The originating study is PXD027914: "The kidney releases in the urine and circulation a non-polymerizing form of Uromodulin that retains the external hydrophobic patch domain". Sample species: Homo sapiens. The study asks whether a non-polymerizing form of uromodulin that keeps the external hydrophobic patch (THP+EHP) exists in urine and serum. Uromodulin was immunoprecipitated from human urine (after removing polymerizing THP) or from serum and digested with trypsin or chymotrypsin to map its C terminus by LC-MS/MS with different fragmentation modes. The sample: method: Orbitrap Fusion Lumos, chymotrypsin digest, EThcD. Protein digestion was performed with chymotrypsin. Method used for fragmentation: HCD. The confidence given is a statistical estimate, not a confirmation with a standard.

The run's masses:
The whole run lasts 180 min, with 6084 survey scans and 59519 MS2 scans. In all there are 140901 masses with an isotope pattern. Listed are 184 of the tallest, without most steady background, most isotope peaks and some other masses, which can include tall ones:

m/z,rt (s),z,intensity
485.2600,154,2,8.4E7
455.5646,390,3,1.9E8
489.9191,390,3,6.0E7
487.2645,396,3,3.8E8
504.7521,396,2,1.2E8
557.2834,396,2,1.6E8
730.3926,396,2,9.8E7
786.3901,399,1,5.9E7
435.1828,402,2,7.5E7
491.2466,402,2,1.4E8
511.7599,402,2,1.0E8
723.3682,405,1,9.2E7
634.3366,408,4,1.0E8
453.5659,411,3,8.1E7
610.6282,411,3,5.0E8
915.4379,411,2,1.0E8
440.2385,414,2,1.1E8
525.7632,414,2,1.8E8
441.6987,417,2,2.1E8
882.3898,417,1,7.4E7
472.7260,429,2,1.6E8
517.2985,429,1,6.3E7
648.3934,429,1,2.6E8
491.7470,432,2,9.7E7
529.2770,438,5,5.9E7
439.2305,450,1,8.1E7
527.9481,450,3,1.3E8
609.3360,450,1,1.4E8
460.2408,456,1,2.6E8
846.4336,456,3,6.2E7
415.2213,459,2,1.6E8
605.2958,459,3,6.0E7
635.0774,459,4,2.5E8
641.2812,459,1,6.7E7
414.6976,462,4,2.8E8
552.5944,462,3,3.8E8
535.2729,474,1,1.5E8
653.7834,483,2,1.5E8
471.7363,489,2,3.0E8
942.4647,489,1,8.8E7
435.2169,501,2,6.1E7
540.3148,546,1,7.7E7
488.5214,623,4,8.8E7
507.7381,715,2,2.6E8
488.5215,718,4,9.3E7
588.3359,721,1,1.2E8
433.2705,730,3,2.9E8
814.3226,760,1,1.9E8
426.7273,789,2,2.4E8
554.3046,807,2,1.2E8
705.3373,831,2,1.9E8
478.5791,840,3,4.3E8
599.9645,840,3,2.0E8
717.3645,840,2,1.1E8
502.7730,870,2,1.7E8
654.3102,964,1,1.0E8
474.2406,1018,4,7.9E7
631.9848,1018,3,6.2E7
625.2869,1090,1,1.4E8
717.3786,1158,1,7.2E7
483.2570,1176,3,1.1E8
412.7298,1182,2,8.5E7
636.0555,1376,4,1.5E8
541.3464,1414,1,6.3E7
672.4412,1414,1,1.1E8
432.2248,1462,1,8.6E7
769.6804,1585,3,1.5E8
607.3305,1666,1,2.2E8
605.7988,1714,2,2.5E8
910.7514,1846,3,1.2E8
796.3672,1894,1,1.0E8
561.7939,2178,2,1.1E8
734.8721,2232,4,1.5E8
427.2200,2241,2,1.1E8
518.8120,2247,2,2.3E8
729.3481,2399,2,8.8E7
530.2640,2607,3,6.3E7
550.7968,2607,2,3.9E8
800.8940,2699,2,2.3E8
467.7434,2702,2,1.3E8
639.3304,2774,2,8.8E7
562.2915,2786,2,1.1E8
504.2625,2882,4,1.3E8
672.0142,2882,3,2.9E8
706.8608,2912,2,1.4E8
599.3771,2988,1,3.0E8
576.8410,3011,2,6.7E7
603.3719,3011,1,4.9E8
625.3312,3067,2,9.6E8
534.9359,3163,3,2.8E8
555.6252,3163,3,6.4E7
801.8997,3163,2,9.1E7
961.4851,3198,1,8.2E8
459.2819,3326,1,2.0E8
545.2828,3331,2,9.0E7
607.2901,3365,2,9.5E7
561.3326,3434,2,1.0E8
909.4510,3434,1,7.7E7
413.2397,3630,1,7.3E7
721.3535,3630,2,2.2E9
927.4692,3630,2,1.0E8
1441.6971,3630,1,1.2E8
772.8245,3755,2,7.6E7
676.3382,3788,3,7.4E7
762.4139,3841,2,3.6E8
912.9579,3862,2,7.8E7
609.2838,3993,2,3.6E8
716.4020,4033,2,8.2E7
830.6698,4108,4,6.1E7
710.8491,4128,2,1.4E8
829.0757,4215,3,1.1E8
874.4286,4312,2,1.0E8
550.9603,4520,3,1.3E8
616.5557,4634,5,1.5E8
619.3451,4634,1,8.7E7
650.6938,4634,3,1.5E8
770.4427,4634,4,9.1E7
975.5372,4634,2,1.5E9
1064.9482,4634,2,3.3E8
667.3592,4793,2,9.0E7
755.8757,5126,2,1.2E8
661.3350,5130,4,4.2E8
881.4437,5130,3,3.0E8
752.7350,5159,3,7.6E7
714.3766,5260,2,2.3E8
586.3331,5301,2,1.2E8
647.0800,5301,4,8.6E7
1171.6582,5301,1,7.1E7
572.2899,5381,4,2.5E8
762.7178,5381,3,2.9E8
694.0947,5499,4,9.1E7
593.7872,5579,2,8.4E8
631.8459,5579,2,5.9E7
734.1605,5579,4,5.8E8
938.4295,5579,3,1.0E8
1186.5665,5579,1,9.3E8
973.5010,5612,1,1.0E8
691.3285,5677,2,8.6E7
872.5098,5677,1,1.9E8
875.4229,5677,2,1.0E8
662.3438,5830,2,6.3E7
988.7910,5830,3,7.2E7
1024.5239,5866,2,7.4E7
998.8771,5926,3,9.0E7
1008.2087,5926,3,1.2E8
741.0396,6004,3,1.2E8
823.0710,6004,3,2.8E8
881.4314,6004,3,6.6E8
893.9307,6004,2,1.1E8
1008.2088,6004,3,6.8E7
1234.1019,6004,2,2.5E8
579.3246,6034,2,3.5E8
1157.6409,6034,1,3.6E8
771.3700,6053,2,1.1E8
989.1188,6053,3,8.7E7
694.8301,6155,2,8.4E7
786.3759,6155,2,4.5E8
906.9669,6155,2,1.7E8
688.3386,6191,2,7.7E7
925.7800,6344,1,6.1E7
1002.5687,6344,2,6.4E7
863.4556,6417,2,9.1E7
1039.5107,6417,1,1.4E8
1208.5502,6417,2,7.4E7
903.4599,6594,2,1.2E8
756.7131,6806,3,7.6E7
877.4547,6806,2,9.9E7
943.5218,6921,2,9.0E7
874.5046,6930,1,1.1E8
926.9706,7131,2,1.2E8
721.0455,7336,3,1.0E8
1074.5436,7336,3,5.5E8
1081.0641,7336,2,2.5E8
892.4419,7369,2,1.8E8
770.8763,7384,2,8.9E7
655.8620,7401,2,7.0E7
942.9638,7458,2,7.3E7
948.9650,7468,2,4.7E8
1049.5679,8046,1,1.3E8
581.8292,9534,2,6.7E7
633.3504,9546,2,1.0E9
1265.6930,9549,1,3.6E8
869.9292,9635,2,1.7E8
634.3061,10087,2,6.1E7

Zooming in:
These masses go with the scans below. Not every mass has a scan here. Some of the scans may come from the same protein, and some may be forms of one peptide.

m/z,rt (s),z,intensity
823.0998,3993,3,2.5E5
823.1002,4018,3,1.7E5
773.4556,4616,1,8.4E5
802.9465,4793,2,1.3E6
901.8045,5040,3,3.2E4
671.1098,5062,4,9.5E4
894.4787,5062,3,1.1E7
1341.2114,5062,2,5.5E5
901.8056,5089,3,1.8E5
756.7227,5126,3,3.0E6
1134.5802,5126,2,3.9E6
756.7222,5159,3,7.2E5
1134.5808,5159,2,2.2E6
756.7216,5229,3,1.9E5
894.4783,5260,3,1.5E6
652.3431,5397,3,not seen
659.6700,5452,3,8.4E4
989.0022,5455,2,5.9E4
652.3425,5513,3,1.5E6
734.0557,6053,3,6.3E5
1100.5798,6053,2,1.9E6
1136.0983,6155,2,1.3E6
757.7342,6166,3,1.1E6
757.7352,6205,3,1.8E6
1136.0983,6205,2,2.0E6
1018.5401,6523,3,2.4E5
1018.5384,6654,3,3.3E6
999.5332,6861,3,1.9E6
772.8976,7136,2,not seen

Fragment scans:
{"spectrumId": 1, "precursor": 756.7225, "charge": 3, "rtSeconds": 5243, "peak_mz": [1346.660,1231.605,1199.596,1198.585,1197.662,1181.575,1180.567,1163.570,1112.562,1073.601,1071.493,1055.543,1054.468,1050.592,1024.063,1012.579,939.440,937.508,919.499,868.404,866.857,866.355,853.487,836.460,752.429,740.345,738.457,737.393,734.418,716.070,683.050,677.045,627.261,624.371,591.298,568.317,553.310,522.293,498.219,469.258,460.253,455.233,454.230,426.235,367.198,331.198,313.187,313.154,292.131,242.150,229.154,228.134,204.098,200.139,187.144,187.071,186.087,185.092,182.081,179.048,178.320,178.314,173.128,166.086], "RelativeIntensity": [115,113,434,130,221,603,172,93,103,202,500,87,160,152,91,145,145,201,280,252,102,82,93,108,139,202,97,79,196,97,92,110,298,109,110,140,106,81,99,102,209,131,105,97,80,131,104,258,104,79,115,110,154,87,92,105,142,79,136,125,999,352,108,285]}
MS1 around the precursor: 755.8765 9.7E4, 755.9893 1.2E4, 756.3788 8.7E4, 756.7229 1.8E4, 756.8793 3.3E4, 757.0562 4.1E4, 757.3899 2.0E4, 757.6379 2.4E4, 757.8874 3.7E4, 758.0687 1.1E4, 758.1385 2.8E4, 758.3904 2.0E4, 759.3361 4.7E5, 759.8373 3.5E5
Annotation:
y2 +AN	204.098
y10	1071.493
b2 +GQ	186.087
b6	553.310
b8 +PS	737.393
b9 +V	836.460
b10 +T	937.508
b10++	469.258
b11 +L	1050.592
b12 +F	1197.662
y2-NH3	187.071
y10-NH3	1054.468
b10-H2O	919.499
b10-H2O++	460.253
internal LQA	313.187
internal PPSSE	498.219
internal PPSSEE	627.261
Hits:
#1 GQPKAAPSVTLFPPSSEELQAN	0.85
#2 anything else	0.15

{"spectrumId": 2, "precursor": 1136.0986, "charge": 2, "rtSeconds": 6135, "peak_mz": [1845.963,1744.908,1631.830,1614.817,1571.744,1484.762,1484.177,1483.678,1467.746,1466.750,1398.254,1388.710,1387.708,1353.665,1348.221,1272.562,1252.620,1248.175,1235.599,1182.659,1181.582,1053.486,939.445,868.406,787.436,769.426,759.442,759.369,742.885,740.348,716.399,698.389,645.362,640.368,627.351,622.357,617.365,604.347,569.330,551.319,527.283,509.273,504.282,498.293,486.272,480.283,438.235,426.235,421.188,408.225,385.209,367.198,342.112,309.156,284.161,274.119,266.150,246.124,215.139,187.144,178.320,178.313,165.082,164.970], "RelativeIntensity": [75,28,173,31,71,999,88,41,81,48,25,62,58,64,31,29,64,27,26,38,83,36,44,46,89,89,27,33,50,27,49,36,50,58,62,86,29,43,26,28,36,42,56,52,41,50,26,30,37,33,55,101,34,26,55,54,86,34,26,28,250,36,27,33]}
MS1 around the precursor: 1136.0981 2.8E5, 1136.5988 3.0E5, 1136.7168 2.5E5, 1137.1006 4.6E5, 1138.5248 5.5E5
Annotation:
y6	617.365
y13	1387.708
y14 +P	1484.762
y14++	742.885
y15 +F	1631.830
y16 +L	1744.908
y17 +T	1845.963
b5	426.235
b6 +T	527.283
b7 +L	640.368
b8 +F	787.436
y2-H2O	215.139
y14-H2O	1466.750
y14-NH3	1467.746
y15-NH3	1614.817
b4-H2O	309.156
b5-H2O	408.225
b6-H2O	509.273
b7-H2O	622.357
b8-H2O	769.426
a8	759.442
internal PSV-H2O	266.150
internal PSV	284.161
internal PSVT	385.209
internal PSVTL	498.293
internal PSVTLF	645.362
y13 iso1	1388.710
Hits:
#1 AAPSVTLFPPSSEELQANKATL	0.90

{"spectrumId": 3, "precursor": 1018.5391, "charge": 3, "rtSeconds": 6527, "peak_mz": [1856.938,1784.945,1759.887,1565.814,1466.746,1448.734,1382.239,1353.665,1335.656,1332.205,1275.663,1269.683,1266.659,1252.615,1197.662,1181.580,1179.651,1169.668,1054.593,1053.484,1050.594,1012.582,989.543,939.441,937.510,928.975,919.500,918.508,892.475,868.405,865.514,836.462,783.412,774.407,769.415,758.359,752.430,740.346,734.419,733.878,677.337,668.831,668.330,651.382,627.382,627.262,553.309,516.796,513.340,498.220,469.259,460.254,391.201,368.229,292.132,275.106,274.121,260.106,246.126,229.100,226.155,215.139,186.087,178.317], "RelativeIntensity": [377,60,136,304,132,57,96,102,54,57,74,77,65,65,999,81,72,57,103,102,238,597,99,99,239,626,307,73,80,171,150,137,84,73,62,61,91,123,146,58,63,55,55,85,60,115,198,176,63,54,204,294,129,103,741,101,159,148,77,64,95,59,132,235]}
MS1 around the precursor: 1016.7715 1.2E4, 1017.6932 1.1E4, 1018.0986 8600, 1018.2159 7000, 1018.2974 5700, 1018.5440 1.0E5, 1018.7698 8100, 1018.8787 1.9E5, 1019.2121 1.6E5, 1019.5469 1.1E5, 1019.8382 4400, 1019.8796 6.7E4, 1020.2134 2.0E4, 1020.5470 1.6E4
Relative to scan 1, the neutral mass is about 785.45 Da heavier. The peaks in common include scan 1's b2, b6, b9, b10, b10++, b11 and b12. Shifted by that mass: scan 1's y2 to 989.543 (y9 here), y10 to 1856.938 (y17 here).
Annotation:
y2 +C(cam)L	292.132
y3 +V	391.201
y8	918.508
y9 +A	989.543
y16	1759.887
y17 +P	1856.938
y17++	928.975
b2 +GQ	186.087
b6	553.309
b9 +PSV	836.462
b10 +T	937.510
b10++	469.259
b11 +L	1050.594
b12 +F	1197.662
b16++	783.412
b25++	1275.663
b26++ +L	1332.205
y2-H2O	274.121
b10-H2O	919.500
b10-H2O++	460.254
b11-H2O++	516.796
b12-H2O	1179.651
b16-H2O++	774.407
b25-H2O++	1266.659
a12	1169.668
internal TL	215.139
internal PK	226.155
internal VC(cam)	260.106
internal PKAA	368.229
internal PPSSE	498.220
internal PPSSEE	627.262
Hits:
#1 GQPKAAPSVTLFPPSSEELQANKATLVC(cam)L	0.90

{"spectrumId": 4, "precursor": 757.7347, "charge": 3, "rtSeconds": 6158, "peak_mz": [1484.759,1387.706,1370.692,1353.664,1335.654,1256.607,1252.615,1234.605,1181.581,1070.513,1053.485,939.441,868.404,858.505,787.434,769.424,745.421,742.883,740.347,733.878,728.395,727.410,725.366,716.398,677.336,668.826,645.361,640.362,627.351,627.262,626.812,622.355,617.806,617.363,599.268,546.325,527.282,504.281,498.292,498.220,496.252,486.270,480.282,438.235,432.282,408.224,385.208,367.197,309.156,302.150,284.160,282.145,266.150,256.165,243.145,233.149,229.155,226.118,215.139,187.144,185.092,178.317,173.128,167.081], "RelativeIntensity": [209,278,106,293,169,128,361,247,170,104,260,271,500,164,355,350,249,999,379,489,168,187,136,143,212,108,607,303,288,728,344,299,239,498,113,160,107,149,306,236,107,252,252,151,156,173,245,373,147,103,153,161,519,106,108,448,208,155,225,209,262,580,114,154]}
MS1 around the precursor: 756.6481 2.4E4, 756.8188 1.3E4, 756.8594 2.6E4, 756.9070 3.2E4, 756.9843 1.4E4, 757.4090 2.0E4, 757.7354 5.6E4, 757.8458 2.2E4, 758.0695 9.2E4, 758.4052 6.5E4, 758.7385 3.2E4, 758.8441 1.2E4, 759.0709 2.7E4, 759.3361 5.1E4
Same neutral mass as scan 2, in a different charge state and at about the same time. Shared peaks include that scan's b6, b7, b8, y6, y13, y14 and y14++.
Annotation:
y2 +TL	233.149
y4 +KA	432.282
y5 +N	546.325
y6 +A	617.363
y7 +Q	745.421
y8 +L	858.505
y13	1387.706
y14 +P	1484.759
y14++	742.883
b6	527.282
b7 +L	640.362
b8 +F	787.434
y2-H2O	215.139
y7-H2O	727.410
y7-NH3	728.395
y13-NH3	1370.692
y14-H2O++	733.878
b4-H2O	309.156
b5-H2O	408.224
b7-H2O	622.355
b8-H2O	769.424
internal PSV-H2O	266.150
internal PPS	282.145
internal PSV	284.160
internal PSVT	385.208
internal PPSSE	498.220
internal PSVTL	498.292
internal PPSSEE	627.262
internal PSVTLF	645.361
Hits:
#1 AAPSVTLFPPSSEELQANKATL	0.90

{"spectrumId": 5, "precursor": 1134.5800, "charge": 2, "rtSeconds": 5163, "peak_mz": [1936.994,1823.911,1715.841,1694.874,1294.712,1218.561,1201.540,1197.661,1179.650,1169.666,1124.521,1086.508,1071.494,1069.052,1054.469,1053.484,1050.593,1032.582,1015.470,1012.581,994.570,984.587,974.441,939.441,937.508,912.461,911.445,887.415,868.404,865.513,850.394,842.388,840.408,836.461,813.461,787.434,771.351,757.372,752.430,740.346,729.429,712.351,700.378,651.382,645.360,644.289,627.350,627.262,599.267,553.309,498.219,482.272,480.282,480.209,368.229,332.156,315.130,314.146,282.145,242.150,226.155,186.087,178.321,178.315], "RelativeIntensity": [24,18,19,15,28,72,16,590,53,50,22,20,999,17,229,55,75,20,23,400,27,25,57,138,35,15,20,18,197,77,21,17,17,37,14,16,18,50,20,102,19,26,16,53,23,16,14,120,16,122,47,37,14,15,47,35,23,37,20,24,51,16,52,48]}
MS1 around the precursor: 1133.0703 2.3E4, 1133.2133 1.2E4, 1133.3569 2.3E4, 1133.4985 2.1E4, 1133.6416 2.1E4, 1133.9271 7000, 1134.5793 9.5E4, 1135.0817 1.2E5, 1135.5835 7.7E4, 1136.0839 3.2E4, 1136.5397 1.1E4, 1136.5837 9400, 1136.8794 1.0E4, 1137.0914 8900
Same neutral mass as scan 1, at another charge. Recurring here: scan 1's b2, b6, b9, b10, b11, b12 and y10.
Annotation:
y3 +QAN	332.156
y9	974.441
y10 +P	1071.494
y11 +F	1218.561
y16	1715.841
b2 +GQ	186.087
b5 +PKA	482.272
b6 +A	553.309
b9 +PSV	836.461
b10 +T	937.508
b11 +L	1050.593
b12 +F	1197.661
b13 +P	1294.712
b17	1694.874
b18 +E	1823.911
b18++	912.461
b19 +L	1936.994
y3-H2O	314.146
y3-NH3	315.130
y10-H2O	1053.484
y10-NH3	1054.469
y11-NH3	1201.540
b11-H2O	1032.582
b12-H2O	1179.650
a12	1169.666
internal PK	226.155
internal LQ	242.150
internal PPS	282.145
internal PKAA	368.229
internal PPSSE	498.219
internal PPSSEE	627.262
internal PSVTLF	645.360
Hits:
#1 GQPKAAPSVTLFPPSSEELQAN	0.99

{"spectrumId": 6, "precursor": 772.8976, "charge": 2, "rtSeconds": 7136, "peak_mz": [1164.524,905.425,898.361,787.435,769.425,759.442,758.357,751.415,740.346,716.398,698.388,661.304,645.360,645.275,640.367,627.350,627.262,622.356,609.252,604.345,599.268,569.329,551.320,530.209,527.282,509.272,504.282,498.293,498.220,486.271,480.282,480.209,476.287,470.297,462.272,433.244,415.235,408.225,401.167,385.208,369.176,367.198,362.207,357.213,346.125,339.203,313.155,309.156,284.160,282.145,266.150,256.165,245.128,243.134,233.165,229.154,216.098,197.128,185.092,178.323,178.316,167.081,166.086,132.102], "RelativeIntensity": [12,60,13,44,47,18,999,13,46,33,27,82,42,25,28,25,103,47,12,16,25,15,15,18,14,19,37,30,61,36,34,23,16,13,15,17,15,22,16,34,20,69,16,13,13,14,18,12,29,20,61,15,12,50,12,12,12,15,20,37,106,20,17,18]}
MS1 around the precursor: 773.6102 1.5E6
Compared with scan 4, the neutral mass is about 726.40 Da lighter. Shared peaks include scan 4's b6, b7 and b8. Moved by the same mass: scan 4's y8 to 132.102 (y1 here), y13 to 661.304 (y6 here), y14 to 758.357 (y7 here).
Annotation:
y1 +L	132.102
y6	661.304
y7 +P	758.357
y8 +F	905.425
b6	527.282
b7 +L	640.367
b8 +F	787.435
y2-H2O	243.134
y7-H2O	740.346
b4-H2O	309.156
b5-H2O	408.225
b6-H2O	509.272
b7-H2O	622.356
b8-H2O	769.425
a8	759.442
internal PS-H2O	167.081
internal PS	185.092
internal FP	245.128
internal PSV-H2O	266.150
internal PPS	282.145
internal PSV	284.160
internal SEE	346.125
internal TLF	362.207
internal PPSS	369.176
internal PSVT	385.208
internal PSSE	401.167
internal PPSSE	498.220
internal PSVTL	498.293
internal PSSEE	530.209
internal PPSSEE	627.262
internal PSVTLF	645.360
Hits:
#1 AAPSVTLFPPSSEEL	0.90

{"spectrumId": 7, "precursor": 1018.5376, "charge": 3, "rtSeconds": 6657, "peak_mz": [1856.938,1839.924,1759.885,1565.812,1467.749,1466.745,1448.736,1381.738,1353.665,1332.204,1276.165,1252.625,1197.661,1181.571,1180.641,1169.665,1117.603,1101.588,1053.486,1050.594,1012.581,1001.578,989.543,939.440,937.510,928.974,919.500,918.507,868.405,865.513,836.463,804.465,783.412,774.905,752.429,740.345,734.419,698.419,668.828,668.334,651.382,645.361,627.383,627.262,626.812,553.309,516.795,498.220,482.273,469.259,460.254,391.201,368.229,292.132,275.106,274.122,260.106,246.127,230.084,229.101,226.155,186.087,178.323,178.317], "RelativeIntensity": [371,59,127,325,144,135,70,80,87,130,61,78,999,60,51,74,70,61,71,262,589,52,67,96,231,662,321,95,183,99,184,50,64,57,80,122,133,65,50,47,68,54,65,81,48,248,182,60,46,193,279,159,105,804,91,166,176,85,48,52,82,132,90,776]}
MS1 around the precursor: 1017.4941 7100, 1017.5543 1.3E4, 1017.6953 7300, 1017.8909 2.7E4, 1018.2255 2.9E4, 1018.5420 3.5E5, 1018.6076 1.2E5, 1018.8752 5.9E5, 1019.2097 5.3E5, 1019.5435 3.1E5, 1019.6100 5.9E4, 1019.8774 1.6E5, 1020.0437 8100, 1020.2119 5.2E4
Same precursor as scan 3, but 2 min later. Shared peaks include scan 3's b26++, y2, y3, y8, y9, y16, y17 and y17++.
Annotation:
y2 +C(cam)L	292.132
y3 +V	391.201
y7	804.465
y8 +N	918.507
y9 +A	989.543
y10 +Q	1117.603
y16	1759.885
y17 +P	1856.938
y17++	928.974
b2 +GQ	186.087
b5 +PKA	482.273
b6 +A	553.309
b9 +PSV	836.463
b10 +T	937.510
b10++	469.259
b11 +L	1050.594
b12 +F	1197.661
b16++	783.412
b26++	1332.204
b27++ +V	1381.738
y2-H2O	274.122
y17-NH3	1839.924
b10-H2O	919.500
b10-H2O++	460.254
b11-H2O++	516.795
b12-NH3	1180.641
b16-NH3++	774.905
a12	1169.665
internal PK	226.155
internal VC(cam)	260.106
internal PKAA	368.229
internal PPSSE	498.220
internal PPSSEE	627.262
internal PSVTLF	645.361
Hits:
#1 GQPKAAPSVTLFPPSSEELQANKATLVC(cam)L	0.99

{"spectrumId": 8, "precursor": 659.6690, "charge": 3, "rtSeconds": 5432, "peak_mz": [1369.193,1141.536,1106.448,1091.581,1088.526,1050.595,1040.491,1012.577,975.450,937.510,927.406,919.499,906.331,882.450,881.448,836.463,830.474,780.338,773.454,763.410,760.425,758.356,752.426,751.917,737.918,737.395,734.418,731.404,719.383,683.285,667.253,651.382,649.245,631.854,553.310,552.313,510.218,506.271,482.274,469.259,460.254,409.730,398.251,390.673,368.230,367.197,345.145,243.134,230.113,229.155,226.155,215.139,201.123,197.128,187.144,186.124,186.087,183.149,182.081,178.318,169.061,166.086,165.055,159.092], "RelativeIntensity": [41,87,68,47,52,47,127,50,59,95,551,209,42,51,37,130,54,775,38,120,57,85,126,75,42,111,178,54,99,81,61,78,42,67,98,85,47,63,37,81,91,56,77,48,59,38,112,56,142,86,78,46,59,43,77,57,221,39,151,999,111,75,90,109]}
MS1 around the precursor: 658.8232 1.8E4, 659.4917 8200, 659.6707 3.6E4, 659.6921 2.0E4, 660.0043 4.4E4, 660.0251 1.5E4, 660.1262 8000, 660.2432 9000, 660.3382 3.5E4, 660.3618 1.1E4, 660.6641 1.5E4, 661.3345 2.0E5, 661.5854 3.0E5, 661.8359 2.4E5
Relative to scan 5, the neutral mass is about 291.16 Da lighter. Recurring here: that scan's b2, b5, b6, b9, b10 and b11. Shifted by that mass: scan 5's y9 to 683.285 (y6 here), y10 to 780.338 (y7 here), y11 to 927.406 (y8 here).
Annotation:
y6	683.285
y7 +P	780.338
y8 +F	927.406
y9 +L	1040.491
y10 +T	1141.536
b2 +GQ	186.087
b5 +PKA	482.274
b6 +A	553.310
b8 +PS	737.395
b9 +V	836.463
b10 +T	937.510
b10++	469.259
b11 +L	1050.595
y2-H2O	243.134
b2-NH3	169.061
b8-H2O	719.383
b9-H2O++	409.730
b10-H2O	919.499
b10-H2O++	460.254
internal TL-CO	187.144
internal TL-H2O	197.128
internal VT	201.123
internal TL	215.139
internal PK	226.155
internal PKAA	368.230
internal PKAAPS	552.313
internal PPSSE(na)E	649.245
Hits:
#1 GQPKAAPSVTLFPPSSEEL + a sodium ion in place of a proton (+21.982 Da) (site open)	0.90

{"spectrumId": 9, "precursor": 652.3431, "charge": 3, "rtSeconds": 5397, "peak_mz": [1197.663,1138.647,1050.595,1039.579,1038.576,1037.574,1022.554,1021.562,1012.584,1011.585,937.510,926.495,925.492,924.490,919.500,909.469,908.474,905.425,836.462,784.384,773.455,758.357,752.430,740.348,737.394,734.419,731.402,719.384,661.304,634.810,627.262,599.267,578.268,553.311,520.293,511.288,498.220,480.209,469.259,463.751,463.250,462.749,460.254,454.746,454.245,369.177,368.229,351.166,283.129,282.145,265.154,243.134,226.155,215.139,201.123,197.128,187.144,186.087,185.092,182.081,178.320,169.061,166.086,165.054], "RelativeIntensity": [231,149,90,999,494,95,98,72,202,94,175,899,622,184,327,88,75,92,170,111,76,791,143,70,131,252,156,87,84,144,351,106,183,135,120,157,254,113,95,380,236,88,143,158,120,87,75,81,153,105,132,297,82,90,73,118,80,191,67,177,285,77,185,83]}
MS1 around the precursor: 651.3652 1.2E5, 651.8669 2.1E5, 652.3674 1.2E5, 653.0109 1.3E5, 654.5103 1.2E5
Relative to scan 8, the neutral mass is about 21.98 Da lighter. Recurring here: scan 8's b2, b6, b8, b9, b10, b10++ and b11. Shifted by that mass: scan 8's y6 to 661.304, y7 to 758.357, y8 to 905.425.
Annotation:
y6	661.304
y7 +P	758.357
y8 +F	905.425
b2 +GQ	186.087
b6	553.311
b8 +PS	737.394
b9 +V	836.462
b10 +T	937.510
b10++	469.259
b11 +L	1050.595
b12 +F	1197.663
y2-H2O	243.134
y7-H2O	740.348
b2-NH3	169.061
b8-H2O	719.384
b10-H2O	919.500
b10-H2O++	460.254
internal PPS	282.145
internal PKAA	368.229
internal PPSS	369.177
internal PPSSE	498.220
internal PPSSEE	627.262
Hits:
#1 GQPKAAPSVTLFPPSSEEL	0.90

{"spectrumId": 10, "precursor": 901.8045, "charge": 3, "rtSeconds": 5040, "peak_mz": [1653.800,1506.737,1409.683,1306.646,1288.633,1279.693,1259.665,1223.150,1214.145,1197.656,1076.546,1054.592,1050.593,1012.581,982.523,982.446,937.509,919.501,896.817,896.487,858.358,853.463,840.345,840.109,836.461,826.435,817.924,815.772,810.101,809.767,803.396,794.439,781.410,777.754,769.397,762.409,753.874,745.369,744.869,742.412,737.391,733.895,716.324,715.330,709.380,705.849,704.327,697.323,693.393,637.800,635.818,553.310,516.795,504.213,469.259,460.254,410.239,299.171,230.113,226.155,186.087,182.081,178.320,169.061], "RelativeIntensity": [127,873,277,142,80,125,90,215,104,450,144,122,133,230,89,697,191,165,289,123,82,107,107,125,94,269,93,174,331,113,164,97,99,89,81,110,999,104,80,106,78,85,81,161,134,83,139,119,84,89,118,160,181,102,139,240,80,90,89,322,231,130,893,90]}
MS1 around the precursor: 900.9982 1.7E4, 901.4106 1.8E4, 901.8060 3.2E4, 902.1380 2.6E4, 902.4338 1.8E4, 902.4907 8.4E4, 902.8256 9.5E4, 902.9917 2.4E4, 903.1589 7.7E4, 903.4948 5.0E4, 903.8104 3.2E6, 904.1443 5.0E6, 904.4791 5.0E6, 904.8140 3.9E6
Annotation:
y13	1409.683
y14 +P	1506.737
y14++	753.874
y15 +F	1653.800
y24++	1259.665
y24+++	840.109
b2 +GQ	186.087
b6	553.310
b8 +PS	737.391
b9 +V	836.461
b10 +T	937.509
b10++	469.259
b11 +L	1050.593
b12 +F	1197.656
y14-H2O++	744.869
y14-NH3++	745.369
b2-NH3	169.061
b10-H2O	919.501
b10-H2O++	460.254
b11-H2O++	516.795
Hits:
#1 GQPKAAPSVTLFPPSSEELQANKATL with a sodium ion in place of a proton (+21.982 Da); the site is not settled	0.40
#2 anything else	0.60

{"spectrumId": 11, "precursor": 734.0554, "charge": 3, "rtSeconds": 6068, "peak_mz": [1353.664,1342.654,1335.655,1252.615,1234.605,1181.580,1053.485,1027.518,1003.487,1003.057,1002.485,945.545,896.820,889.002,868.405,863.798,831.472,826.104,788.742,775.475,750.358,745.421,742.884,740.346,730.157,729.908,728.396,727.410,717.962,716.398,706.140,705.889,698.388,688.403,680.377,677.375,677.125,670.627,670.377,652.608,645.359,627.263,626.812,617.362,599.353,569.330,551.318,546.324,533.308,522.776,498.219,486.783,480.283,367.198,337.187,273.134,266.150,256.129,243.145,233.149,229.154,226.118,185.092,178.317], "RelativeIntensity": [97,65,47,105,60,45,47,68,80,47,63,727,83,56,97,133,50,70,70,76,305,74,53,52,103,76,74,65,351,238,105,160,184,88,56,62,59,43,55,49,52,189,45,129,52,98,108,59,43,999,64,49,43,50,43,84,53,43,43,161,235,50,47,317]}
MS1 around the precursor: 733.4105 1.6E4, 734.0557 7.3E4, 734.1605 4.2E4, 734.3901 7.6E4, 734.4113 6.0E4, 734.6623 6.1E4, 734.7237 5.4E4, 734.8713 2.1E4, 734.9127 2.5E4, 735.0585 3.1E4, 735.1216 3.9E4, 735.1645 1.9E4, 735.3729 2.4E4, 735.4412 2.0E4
Compared with scan 4, this peptide measures about 71.04 Da lighter. Recurring here: scan 4's y2, y5, y6, y7 and y14++. Moved by the same mass: that scan's b7 to 569.330 (b6 here), b8 to 716.398 (b7 here).
Annotation:
y2 +TL	233.149
y5 +NKA	546.324
y6 +A	617.362
y7 +Q	745.421
y14++	742.884
b3 +APS	256.129
b6 +VTL	569.330
b7 +F	716.398
b13	1342.654
y6-H2O	599.353
y7-H2O	727.410
y7-NH3	728.396
b4-H2O	337.187
b6-H2O	551.318
b7-H2O	698.388
a7	688.403
Hits:
#1 APSVTLFPPSSEELQANKATL	0.90

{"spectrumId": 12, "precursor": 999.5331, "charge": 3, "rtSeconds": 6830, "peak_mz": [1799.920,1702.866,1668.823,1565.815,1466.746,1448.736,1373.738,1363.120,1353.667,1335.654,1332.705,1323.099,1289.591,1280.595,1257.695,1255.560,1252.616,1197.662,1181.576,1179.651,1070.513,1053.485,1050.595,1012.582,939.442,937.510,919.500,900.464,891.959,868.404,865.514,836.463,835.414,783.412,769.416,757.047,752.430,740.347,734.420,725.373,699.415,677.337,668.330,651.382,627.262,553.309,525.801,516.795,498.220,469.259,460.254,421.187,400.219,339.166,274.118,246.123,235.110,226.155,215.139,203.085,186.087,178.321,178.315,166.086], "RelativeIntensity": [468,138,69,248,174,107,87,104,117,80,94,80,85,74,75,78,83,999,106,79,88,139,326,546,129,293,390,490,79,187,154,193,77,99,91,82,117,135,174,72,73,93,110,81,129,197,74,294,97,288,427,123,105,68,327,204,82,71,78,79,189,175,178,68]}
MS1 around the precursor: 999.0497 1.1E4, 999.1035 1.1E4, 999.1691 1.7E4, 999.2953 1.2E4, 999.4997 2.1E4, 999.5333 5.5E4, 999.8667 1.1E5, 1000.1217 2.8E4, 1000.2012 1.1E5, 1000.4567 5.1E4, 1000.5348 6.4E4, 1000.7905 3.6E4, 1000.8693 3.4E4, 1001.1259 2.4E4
Relative to scan 7, this peptide measures about 57.01 Da lighter. The peaks in common include scan 7's b2, b6, b9, b10, b10++, b11, b12 and b16++. Shifted by that mass, divided by the ion's charge: scan 7's y16 to 1702.866, y17 to 1799.920, y17++ to 900.464.
Annotation:
y2 +CL	235.110
y16	1702.866
y17 +P	1799.920
y17++	900.464
b2 +GQ	186.087
b6	553.309
b9 +PSV	836.463
b10 +T	937.510
b10++	469.259
b11 +L	1050.595
b11++	525.801
b12 +F	1197.662
b16++	783.412
y17-NH3++	891.959
b10-H2O	919.500
b10-H2O++	460.254
b11-H2O++	516.795
b12-H2O	1179.651
internal VC	203.085
internal TL	215.139
internal PK	226.155
internal PPSSE	498.220
internal PPSSEE	627.262
Hits:
#1 GQPKAAPSVTLFPPSSEELQANKATLVCL	0.90

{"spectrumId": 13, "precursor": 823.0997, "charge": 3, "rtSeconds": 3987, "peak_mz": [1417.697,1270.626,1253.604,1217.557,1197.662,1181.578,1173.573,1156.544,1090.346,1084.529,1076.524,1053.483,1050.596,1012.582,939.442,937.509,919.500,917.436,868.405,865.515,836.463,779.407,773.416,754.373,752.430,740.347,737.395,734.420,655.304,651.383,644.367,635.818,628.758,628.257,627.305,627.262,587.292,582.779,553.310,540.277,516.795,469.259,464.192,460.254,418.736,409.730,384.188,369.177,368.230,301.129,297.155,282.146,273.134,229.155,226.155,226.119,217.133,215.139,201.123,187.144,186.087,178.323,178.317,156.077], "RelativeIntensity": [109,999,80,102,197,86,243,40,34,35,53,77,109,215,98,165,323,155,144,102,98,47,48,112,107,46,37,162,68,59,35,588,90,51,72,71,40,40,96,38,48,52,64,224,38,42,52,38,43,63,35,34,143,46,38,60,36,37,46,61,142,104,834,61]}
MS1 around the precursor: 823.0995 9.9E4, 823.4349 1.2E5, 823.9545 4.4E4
Relative to scan 1, the neutral mass is about 199.13 Da heavier. Shared peaks include that scan's b2, b6, b8, b9, b10, b10++, b11 and b12. Moved by the same mass: that scan's y10 to 1270.626 (y12 here).
Annotation:
y6	644.367
y7 +E	773.416
y10 +SSE	1076.524
y11 +P	1173.573
y11++	587.292
y12 +P	1270.626
y12++	635.818
y13 +F	1417.697
b2 +GQ	186.087
b6	553.310
b8 +PS	737.395
b9 +V	836.463
b9++	418.736
b10 +T	937.509
b10++	469.259
b11 +L	1050.596
b12 +F	1197.662
y2-NH3	201.123
y11-NH3	1156.544
y12-NH3	1253.604
y12-NH3++	627.305
b9-H2O++	409.730
b10-H2O	919.500
b10-H2O++	460.254
b11-H2O++	516.795
internal TL-CO	187.144
internal TL	215.139
internal QP	226.119
internal PK	226.155
internal PPS	282.146
internal PKAA	368.230
internal PPSS	369.177
internal PPSSEE	627.262
Hits:
#1 GQPKAAPSVTLFPPSSEELQANKA	0.75
#2 QPKANPTVTLFPPSSEELQANKA	0.10
More than one sequence is compatible with the scan.

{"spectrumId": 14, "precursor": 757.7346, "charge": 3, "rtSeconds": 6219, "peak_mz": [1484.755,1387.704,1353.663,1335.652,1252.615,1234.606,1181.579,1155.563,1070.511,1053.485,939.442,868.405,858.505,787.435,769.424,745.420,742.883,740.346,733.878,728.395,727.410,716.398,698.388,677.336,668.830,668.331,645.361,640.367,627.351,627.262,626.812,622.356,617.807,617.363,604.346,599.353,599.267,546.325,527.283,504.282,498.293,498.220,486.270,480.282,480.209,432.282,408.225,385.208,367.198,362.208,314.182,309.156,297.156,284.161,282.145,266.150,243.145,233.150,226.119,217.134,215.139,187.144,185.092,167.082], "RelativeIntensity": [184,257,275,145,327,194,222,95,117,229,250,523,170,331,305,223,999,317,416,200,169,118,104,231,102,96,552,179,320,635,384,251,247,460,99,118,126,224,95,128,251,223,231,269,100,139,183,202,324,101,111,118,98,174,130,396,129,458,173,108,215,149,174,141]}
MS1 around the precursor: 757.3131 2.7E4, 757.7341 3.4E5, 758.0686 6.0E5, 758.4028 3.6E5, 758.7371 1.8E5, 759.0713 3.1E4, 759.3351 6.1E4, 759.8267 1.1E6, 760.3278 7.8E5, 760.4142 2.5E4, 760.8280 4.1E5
Same precursor as scan 4. Recurring here: scan 4's y4, y5, y6, y7, y8, y13, y14 and y14++.
Annotation:
y2 +TL	233.150
y4 +KA	432.282
y5 +N	546.325
y6 +A	617.363
y7 +Q	745.420
y8 +L	858.505
y13	1387.704
y14 +P	1484.755
y14++	742.883
b6	527.283
b7 +L	640.367
b8 +F	787.435
y2-H2O	215.139
y6-H2O	599.353
y7-H2O	727.410
y7-NH3	728.395
y14-H2O++	733.878
b4-H2O	309.156
b5-H2O	408.225
b7-H2O	622.356
b8-H2O	769.424
internal PSV-H2O	266.150
internal PPS	282.145
internal PSV	284.161
internal ANK	314.182
internal TLF	362.208
internal PSVT	385.208
internal PPSSE	498.220
internal PSVTL	498.293
internal PPSSEE	627.262
internal PSVTLF	645.361
Hits:
#1 AAPSVTLFPPSSEELQANKATL	0.90

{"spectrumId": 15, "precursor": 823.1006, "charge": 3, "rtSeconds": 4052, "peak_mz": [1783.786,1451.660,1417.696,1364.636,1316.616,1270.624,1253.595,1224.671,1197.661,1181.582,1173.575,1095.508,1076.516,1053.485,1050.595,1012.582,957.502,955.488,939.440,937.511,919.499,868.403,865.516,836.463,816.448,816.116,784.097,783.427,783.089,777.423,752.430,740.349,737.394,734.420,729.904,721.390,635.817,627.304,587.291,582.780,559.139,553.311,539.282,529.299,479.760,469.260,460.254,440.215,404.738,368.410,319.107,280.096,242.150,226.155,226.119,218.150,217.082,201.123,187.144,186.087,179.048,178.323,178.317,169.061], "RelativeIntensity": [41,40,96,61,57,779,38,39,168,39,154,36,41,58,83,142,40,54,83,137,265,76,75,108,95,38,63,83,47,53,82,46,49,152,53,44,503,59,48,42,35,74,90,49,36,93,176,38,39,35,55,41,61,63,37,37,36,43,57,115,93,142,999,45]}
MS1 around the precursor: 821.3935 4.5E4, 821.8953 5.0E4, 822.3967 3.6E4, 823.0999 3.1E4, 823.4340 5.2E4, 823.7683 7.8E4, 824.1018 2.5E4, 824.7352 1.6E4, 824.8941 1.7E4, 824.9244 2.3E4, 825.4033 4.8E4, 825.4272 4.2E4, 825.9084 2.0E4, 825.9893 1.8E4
Compared with scan 1, the neutral mass is about 199.13 Da heavier. The peaks in common include that scan's b2, b6, b8, b9, b10, b10++, b11 and b12. Moved by the same mass: that scan's y10 to 1270.624 (y12 here).
Annotation:
y2 +KA	218.150
y10	1076.516
y11 +P	1173.575
y11++	587.291
y12 +P	1270.624
y12++	635.817
y13 +F	1417.696
b2 +GQ	186.087
b6	553.311
b8 +PS	737.394
b9 +V	836.463
b10 +T	937.511
b10++	469.260
b11 +L	1050.595
b12 +F	1197.661
b16++	783.427
y2-NH3	201.123
y12-NH3	1253.595
y12-NH3++	627.304
b2-NH3	169.061
b10-H2O	919.499
b10-H2O++	460.254
internal SE	217.082
internal QP	226.119
internal PK	226.155
internal LQ	242.150
Hits:
#1 GQPKAAPSVTLFPPSSEELQANKA	0.80
#2 QPKANPTVTLFPPSSEELQANKA	0.05
More than one sequence is compatible with the scan.

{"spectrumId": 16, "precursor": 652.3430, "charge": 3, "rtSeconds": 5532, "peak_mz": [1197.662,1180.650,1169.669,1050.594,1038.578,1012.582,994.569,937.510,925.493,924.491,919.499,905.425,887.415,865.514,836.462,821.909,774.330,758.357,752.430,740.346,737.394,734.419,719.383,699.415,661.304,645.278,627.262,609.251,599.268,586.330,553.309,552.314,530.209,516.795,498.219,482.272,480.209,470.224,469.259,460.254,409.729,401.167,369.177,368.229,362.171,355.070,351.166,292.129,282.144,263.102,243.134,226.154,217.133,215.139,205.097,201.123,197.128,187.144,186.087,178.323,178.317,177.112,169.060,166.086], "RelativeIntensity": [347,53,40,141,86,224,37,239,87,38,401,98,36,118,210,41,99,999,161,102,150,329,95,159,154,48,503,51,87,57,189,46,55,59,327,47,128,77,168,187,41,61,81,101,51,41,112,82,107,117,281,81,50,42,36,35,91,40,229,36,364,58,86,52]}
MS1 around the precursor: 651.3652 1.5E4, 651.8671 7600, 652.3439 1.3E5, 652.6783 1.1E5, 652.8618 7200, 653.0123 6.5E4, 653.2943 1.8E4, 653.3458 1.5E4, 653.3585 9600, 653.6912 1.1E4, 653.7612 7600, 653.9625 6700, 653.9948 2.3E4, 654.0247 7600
The same precursor as scan 9, but 2 min later. The peaks in common include scan 9's b9, b10, b10++, b11, b12, y6, y7 and y8.
Annotation:
y6	661.304
y7 +P	758.357
y8 +F	905.425
b2 +GQ	186.087
b5 +PKA	482.272
b6 +A	553.309
b8 +PS	737.394
b9 +V	836.462
b10 +T	937.510
b10++	469.259
b11 +L	1050.594
b12 +F	1197.662
y2-H2O	243.134
y7-H2O	740.346
y8-H2O	887.415
b2-NH3	169.060
b8-H2O	719.383
b9-H2O++	409.729
b10-H2O	919.499
b10-H2O++	460.254
b11-H2O++	516.795
a12	1169.669
internal TL-CO	187.144
internal TL-H2O	197.128
internal VT	201.123
internal TL	215.139
internal PK	226.154
internal PPS	282.144
internal PKAA	368.229
internal PPSS	369.177
internal PSSE	401.167
internal PPSSE	498.219
internal PSSEE	530.209
internal PKAAPS	552.314
internal PPSSEE	627.262
Hits:
#1 GQPKAAPSVTLFPPSSEEL	0.99

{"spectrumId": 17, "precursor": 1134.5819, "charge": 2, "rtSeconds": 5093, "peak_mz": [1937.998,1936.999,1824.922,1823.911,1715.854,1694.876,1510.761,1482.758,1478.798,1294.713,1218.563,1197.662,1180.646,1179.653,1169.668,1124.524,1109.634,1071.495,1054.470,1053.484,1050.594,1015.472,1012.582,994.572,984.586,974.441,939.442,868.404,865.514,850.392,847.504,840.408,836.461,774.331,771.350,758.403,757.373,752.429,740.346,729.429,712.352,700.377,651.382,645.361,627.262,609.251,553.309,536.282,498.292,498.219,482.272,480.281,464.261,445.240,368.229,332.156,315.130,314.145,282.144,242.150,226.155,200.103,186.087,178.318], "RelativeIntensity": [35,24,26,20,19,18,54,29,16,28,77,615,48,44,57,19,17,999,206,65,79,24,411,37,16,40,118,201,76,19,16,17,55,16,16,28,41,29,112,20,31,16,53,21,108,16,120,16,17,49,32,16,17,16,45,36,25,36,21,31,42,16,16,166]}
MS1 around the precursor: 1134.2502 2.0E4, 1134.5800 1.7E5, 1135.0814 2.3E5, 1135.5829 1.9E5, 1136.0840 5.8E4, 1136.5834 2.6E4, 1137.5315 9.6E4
The same neutral mass as scan 1, in a different charge state, but 2 min earlier. Recurring here: scan 1's b2, b6, b9, b11, b12 and y10.
Annotation:
y3 +QAN	332.156
y4 +L	445.240
y9	974.441
y10 +P	1071.495
y11 +F	1218.563
y16	1715.854
b2 +GQ	186.087
b5 +PKA	482.272
b6 +A	553.309
b9 +PSV	836.461
b11 +TL	1050.594
b12 +F	1197.662
b13 +P	1294.713
b15 +PS	1478.798
b17 +SE	1694.876
b18 +E	1823.911
b19 +L	1936.999
y3-H2O	314.145
y3-NH3	315.130
y10-H2O	1053.484
y10-NH3	1054.470
b5-H2O	464.261
b6-NH3	536.282
b12-H2O	1179.653
a12	1169.668
internal QA	200.103
internal PK	226.155
internal LQ	242.150
internal PPS	282.144
internal PKAA	368.229
internal PPSSE	498.219
internal PSVTL	498.292
internal PPSSEE	627.262
internal PSVTLF	645.361
b18 iso1	1824.922
b19 iso1	1937.998
Hits:
#1 GQPKAAPSVTLFPPSSEELQAN	0.99

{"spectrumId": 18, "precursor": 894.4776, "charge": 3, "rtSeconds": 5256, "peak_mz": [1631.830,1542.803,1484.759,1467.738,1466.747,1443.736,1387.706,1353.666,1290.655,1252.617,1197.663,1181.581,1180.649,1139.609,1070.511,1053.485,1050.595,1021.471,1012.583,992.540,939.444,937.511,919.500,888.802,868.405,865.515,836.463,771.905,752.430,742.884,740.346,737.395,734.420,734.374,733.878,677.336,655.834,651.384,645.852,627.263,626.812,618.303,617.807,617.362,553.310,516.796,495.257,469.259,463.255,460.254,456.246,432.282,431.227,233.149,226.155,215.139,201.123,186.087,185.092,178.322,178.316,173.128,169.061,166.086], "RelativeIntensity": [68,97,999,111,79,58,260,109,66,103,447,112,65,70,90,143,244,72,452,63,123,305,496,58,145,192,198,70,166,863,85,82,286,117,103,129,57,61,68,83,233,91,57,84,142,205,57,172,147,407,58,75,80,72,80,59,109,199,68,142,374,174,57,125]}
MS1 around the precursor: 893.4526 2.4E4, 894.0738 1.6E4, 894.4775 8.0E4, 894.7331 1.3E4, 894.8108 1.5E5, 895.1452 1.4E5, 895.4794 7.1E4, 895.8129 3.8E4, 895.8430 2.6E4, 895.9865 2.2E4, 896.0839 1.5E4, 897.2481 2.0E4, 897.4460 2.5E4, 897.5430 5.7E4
Relative to scan 12, this peptide measures about 315.17 Da lighter. The peaks in common include scan 12's b2, b6, b9, b10, b10++, b11 and b12. Shifted by that mass, divided by the ion's charge: that scan's y16 to 1387.706 (y13 here), y17 to 1484.759 (y14 here), y17++ to 742.884 (y14++ here).
Annotation:
y2 +TL	233.149
y4 +KA	432.282
y6 +AN	617.362
y12	1290.655
y13 +P	1387.706
y14 +P	1484.759
y14++	742.884
y15 +F	1631.830
b2 +GQ	186.087
b6	553.310
b8 +PS	737.395
b9 +V	836.463
b10 +T	937.511
b10++	469.259
b11 +L	1050.595
b12 +F	1197.663
y2-H2O	215.139
y14-H2O	1466.747
y14-NH3	1467.738
y14-H2O++	733.878
y14-NH3++	734.374
b2-NH3	169.061
b10-H2O	919.500
b10-H2O++	460.254
b11-H2O++	516.796
prec-NH3+++	888.802
internal VT-CO	173.128
internal PS	185.092
internal VT	201.123
internal PK	226.155
internal PPSSEE	627.263
Hits:
#1 GQPKAAPSVTLFPPSSEELQANKATL	0.90

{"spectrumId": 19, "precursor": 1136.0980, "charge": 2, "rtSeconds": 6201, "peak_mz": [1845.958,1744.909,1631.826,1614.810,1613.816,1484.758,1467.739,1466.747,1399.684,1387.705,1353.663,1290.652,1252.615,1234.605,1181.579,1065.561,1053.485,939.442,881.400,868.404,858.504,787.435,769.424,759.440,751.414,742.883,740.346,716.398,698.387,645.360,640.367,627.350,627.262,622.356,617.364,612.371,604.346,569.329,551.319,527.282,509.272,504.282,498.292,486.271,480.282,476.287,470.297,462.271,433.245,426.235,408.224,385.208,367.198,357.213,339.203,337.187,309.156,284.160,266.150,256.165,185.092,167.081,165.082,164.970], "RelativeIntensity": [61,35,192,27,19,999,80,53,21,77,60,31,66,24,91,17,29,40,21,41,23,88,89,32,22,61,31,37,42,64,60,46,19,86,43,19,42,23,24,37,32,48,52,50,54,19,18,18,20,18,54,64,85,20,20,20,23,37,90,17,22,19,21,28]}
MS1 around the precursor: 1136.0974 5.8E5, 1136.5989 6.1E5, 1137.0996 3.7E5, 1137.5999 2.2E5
Same neutral mass as scan 14, at another charge and at about the same time. Recurring here: scan 14's b6, b7, b8, y6, y8, y13, y14 and y14++.
Annotation:
y6	617.364
y8 +LQ	858.504
y12	1290.652
y13 +P	1387.705
y14 +P	1484.758
y14++	742.883
y15 +F	1631.826
y16 +L	1744.909
y17 +T	1845.958
b5	426.235
b6 +T	527.282
b7 +L	640.367
b8 +F	787.435
y14-H2O	1466.747
y14-NH3	1467.739
y15-H2O	1613.816
y15-NH3	1614.810
b4-H2O	309.156
b5-H2O	408.224
b6-H2O	509.272
b7-H2O	622.356
b8-H2O	769.424
a7	612.371
a8	759.440
internal PS-H2O	167.081
internal PS	185.092
internal PSV-H2O	266.150
internal PSV	284.160
internal PSVT	385.208
internal PSVTL	498.292
internal PPSSEE	627.262
internal PSVTLF	645.360
Hits:
#1 AAPSVTLFPPSSEELQANKATL	0.90

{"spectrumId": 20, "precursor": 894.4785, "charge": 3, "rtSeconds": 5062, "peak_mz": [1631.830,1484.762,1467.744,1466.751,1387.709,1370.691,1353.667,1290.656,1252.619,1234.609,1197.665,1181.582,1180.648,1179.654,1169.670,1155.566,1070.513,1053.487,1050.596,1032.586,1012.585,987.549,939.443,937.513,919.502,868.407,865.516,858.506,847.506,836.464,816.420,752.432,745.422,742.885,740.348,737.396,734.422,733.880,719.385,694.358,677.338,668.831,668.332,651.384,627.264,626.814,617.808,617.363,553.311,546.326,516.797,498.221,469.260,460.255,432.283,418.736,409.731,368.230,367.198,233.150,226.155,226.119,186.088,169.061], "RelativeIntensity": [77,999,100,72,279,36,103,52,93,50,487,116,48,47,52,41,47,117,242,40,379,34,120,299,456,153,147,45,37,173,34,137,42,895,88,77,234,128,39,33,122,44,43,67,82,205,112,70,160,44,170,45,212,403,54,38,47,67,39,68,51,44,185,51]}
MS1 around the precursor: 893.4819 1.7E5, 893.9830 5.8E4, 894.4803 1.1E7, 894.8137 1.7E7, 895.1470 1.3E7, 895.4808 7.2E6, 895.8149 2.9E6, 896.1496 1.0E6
Same precursor as scan 18, but 3 min earlier. Shared peaks include scan 18's y2, y4, y6, y12, y13, y14, y14++ and y15.
Annotation:
y2 +TL	233.150
y4 +KA	432.283
y5 +N	546.326
y6 +A	617.363
y7 +Q	745.422
y8 +L	858.506
y9 +E	987.549
y12 +SSE	1290.656
y13 +P	1387.709
y13++	694.358
y14 +P	1484.762
y14++	742.885
y15 +F	1631.830
y15++	816.420
b2 +GQ	186.088
b6	553.311
b8 +PS	737.396
b9 +V	836.464
b9++	418.736
b10 +T	937.513
b10++	469.260
b11 +L	1050.596
b12 +F	1197.665
y13-NH3	1370.691
y14-H2O	1466.751
y14-NH3	1467.744
y14-H2O++	733.880
b2-NH3	169.061
b8-H2O	719.385
b9-H2O++	409.731
b10-H2O	919.502
b10-H2O++	460.255
b11-H2O	1032.586
b11-H2O++	516.797
b12-H2O	1179.654
b12-NH3	1180.648
a12	1169.670
internal QP	226.119
internal PK	226.155
internal PKAA	368.230
internal PPSSE	498.221
internal PPSSEE	627.264
Hits:
#1 GQPKAAPSVTLFPPSSEELQANKATL	0.99

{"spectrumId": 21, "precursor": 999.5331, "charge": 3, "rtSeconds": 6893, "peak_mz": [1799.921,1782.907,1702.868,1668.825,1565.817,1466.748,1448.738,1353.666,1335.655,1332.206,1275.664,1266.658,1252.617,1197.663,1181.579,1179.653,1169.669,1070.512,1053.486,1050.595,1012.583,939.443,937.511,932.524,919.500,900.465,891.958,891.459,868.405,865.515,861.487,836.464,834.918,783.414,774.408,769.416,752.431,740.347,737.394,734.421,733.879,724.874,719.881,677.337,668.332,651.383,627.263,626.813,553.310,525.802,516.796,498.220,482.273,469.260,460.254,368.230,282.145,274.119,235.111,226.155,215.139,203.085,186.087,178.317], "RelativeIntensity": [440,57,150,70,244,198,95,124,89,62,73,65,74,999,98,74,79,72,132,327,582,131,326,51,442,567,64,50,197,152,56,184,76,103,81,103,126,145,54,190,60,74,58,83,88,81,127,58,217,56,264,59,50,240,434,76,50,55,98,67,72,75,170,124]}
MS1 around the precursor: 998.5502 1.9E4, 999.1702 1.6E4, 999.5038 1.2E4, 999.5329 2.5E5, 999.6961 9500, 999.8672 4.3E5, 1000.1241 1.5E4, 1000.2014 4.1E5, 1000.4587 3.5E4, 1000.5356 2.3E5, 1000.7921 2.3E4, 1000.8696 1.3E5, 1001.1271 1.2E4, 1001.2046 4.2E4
The same precursor as scan 12. Shared peaks include that scan's b11, b11++, b12, b16++, y2, y16, y17 and y17++.
Annotation:
y2 +CL	235.111
y8	861.487
y9 +A	932.524
y16	1702.868
y17 +P	1799.921
y17++	900.465
b2 +GQ	186.087
b5 +PKA	482.273
b6 +A	553.310
b8 +PS	737.394
b9 +V	836.464
b10 +T	937.511
b10++	469.260
b11 +L	1050.595
b11++	525.802
b12 +F	1197.663
b16++	783.414
b25++	1275.664
b26++ +L	1332.206
y17-NH3	1782.907
y17-H2O++	891.459
y17-NH3++	891.958
b10-H2O	919.500
b10-H2O++	460.254
b11-H2O++	516.796
b12-H2O	1179.653
b16-H2O++	774.408
b25-H2O++	1266.658
a12	1169.669
internal VC	203.085
internal TL	215.139
internal PK	226.155
internal PPS	282.145
internal PKAA	368.230
internal PPSSE	498.220
internal PPSSEE	627.263
Hits:
#1 GQPKAAPSVTLFPPSSEELQANKATLVCL	0.99

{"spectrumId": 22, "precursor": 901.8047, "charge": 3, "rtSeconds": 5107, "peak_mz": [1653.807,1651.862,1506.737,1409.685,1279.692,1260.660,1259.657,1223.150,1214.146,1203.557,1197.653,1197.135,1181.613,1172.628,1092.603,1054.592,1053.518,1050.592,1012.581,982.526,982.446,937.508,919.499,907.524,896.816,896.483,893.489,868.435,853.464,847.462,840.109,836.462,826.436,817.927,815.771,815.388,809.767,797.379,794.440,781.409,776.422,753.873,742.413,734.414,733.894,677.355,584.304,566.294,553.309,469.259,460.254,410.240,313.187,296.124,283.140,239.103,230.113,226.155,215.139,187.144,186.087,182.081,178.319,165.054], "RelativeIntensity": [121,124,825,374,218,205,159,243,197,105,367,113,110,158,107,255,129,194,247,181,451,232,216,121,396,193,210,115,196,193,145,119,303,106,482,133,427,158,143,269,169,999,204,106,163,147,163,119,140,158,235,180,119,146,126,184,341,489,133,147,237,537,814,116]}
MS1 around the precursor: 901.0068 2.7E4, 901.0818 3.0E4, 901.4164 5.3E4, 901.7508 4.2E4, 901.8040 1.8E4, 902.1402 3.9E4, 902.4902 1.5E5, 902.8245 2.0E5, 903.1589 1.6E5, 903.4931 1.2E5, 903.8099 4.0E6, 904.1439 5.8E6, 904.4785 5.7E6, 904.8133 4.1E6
Annotation:
y13	1409.685
y14 +P	1506.737
y14++	753.873
y15 +F	1653.807
y24++	1259.657
y24+++	840.109
b2 +GQ	186.087
b3 +P	283.140
b6 +KAA	553.309
b9 +PSV	836.462
b10 +T	937.508
b10++	469.259
b11 +L	1050.592
b12 +F	1197.653
y2-H2O	215.139
b10-H2O	919.499
b10-H2O++	460.254
internal LQA	313.187
Hits:
#1 GQPKAAPSVTLFPPSSEELQANKATL plus a sodium ion in place of a proton (+21.982 Da), site not determined	0.40
#2 anything else	0.60

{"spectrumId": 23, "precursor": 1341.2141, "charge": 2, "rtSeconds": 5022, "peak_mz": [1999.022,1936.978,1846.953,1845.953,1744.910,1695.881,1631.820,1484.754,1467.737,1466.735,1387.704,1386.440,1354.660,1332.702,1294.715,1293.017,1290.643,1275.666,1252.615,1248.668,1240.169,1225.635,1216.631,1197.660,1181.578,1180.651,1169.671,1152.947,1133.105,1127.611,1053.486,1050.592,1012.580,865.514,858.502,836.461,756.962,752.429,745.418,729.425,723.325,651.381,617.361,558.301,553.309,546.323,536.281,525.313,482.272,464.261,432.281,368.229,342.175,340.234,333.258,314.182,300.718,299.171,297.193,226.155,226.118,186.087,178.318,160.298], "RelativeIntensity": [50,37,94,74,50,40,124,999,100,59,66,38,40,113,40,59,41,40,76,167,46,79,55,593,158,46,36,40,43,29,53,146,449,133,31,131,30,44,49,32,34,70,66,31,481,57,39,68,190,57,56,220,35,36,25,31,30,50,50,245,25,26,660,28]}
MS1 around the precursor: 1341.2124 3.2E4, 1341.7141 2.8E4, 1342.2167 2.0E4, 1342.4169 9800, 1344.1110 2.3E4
Same neutral mass as scan 20, at another charge. Recurring here: that scan's y5, y6, y7, y8, y12, y13, y14 and y15.
Annotation:
y4	432.281
y5 +N	546.323
y6 +A	617.361
y7 +Q	745.418
y8 +L	858.502
y12	1290.643
y13 +P	1387.704
y14 +P	1484.754
y15 +F	1631.820
y16 +L	1744.910
y17 +T	1845.953
y24++	1248.668
b2 +GQ	186.087
b5 +PKA	482.272
b6 +A	553.309
b9 +PSV	836.461
b11 +TL	1050.592
b12 +F	1197.660
b13 +P	1294.715
b25++	1275.666
y14-H2O	1466.735
y14-NH3	1467.737
b5-H2O	464.261
b6-NH3	536.281
b24-NH3++	1216.631
a6	525.313
a12	1169.671
prec-NH3++	1332.702
internal QP	226.118
internal PK	226.155
internal PKA	297.193
internal ANK	314.182
internal PKAA	368.229
y17 iso1	1846.953
Hits:
#1 GQPKAAPSVTLFPPSSEELQANKATL	0.99

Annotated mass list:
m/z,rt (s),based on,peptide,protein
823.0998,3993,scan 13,GQPKAAPSVTLFPPSSEELQANKA (uncertain),"IGLC2 (or a close relative), if the peptide is right"
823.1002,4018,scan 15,GQPKAAPSVTLFPPSSEELQANKA (uncertain),"IGLC2 (or a close relative), if the peptide is right"
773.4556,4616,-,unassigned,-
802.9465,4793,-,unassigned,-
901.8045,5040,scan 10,"GQPKAAPSVTLFPPSSEELQANKATL and a sodium ion in place of a proton (+21.982 Da), position not fixed by the fragments (only a guess)","IGLC2 (or a close relative), if the peptide is right"
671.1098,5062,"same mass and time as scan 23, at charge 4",GQPKAAPSVTLFPPSSEELQANKATL,IGLC2 (or a close relative)
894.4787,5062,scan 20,GQPKAAPSVTLFPPSSEELQANKATL,IGLC2 (or a close relative)
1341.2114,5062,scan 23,GQPKAAPSVTLFPPSSEELQANKATL,IGLC2 (or a close relative)
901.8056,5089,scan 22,"GQPKAAPSVTLFPPSSEELQANKATL plus a sodium ion in place of a proton (+21.982 Da), site not determined (only a guess)","IGLC2 (or a close relative), if the peptide is right"
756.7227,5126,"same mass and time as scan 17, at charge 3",GQPKAAPSVTLFPPSSEELQAN,IGLC2 (or a close relative)
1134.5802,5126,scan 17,GQPKAAPSVTLFPPSSEELQAN,IGLC2 (or a close relative)
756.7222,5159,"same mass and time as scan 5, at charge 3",GQPKAAPSVTLFPPSSEELQAN,IGLC2 (or a close relative)
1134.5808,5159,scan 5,GQPKAAPSVTLFPPSSEELQAN,IGLC2 (or a close relative)
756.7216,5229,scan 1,GQPKAAPSVTLFPPSSEELQAN,IGLC2 (or a close relative)
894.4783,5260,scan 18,GQPKAAPSVTLFPPSSEELQANKATL,IGLC2 (or a close relative)
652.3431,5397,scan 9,GQPKAAPSVTLFPPSSEEL,IGLC2 (or a close relative)
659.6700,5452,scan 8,GQPKAAPSVTLFPPSSEEL with a sodium ion in place of a proton (+21.982 Da) (unlocalised),IGLC2 (or a close relative)
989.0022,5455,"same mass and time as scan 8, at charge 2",GQPKAAPSVTLFPPSSEEL with a sodium ion in place of a proton (+21.982 Da); the site is not settled,IGLC2 (or a close relative)
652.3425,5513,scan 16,GQPKAAPSVTLFPPSSEEL,IGLC2 (or a close relative)
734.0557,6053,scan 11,APSVTLFPPSSEELQANKATL,IGLC2 (or a close relative)
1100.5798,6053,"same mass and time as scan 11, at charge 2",APSVTLFPPSSEELQANKATL,IGLC2 (or a close relative)
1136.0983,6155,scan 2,AAPSVTLFPPSSEELQANKATL,IGLC2 (or a close relative)
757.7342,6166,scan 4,AAPSVTLFPPSSEELQANKATL,IGLC2 (or a close relative)
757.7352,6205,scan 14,AAPSVTLFPPSSEELQANKATL,IGLC2 (or a close relative)
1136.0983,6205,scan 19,AAPSVTLFPPSSEELQANKATL,IGLC2 (or a close relative)
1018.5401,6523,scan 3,GQPKAAPSVTLFPPSSEELQANKATLVC(cam)L,IGLC2 (or a close relative)
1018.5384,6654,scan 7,GQPKAAPSVTLFPPSSEELQANKATLVC(cam)L,IGLC2 (or a close relative)
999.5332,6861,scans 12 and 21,GQPKAAPSVTLFPPSSEELQANKATLVCL,IGLC2 (or a close relative)
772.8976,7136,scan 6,AAPSVTLFPPSSEEL,IGLC2 (or a close relative)

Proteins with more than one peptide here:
- Scans 1, 2, 3, 4, 5, 6, 7, 8, 9, 11, 12, 14, 16, 17, 18, 19, 20, 21 and 23: 7 peptides of Immunoglobulin lambda constant 2 (IGLC2, P0DOY2). These scans cover residues 1-29 of its 106 residues. Each could also come from a close relative. Scans 10, 13, 15 and 22 may belong here too.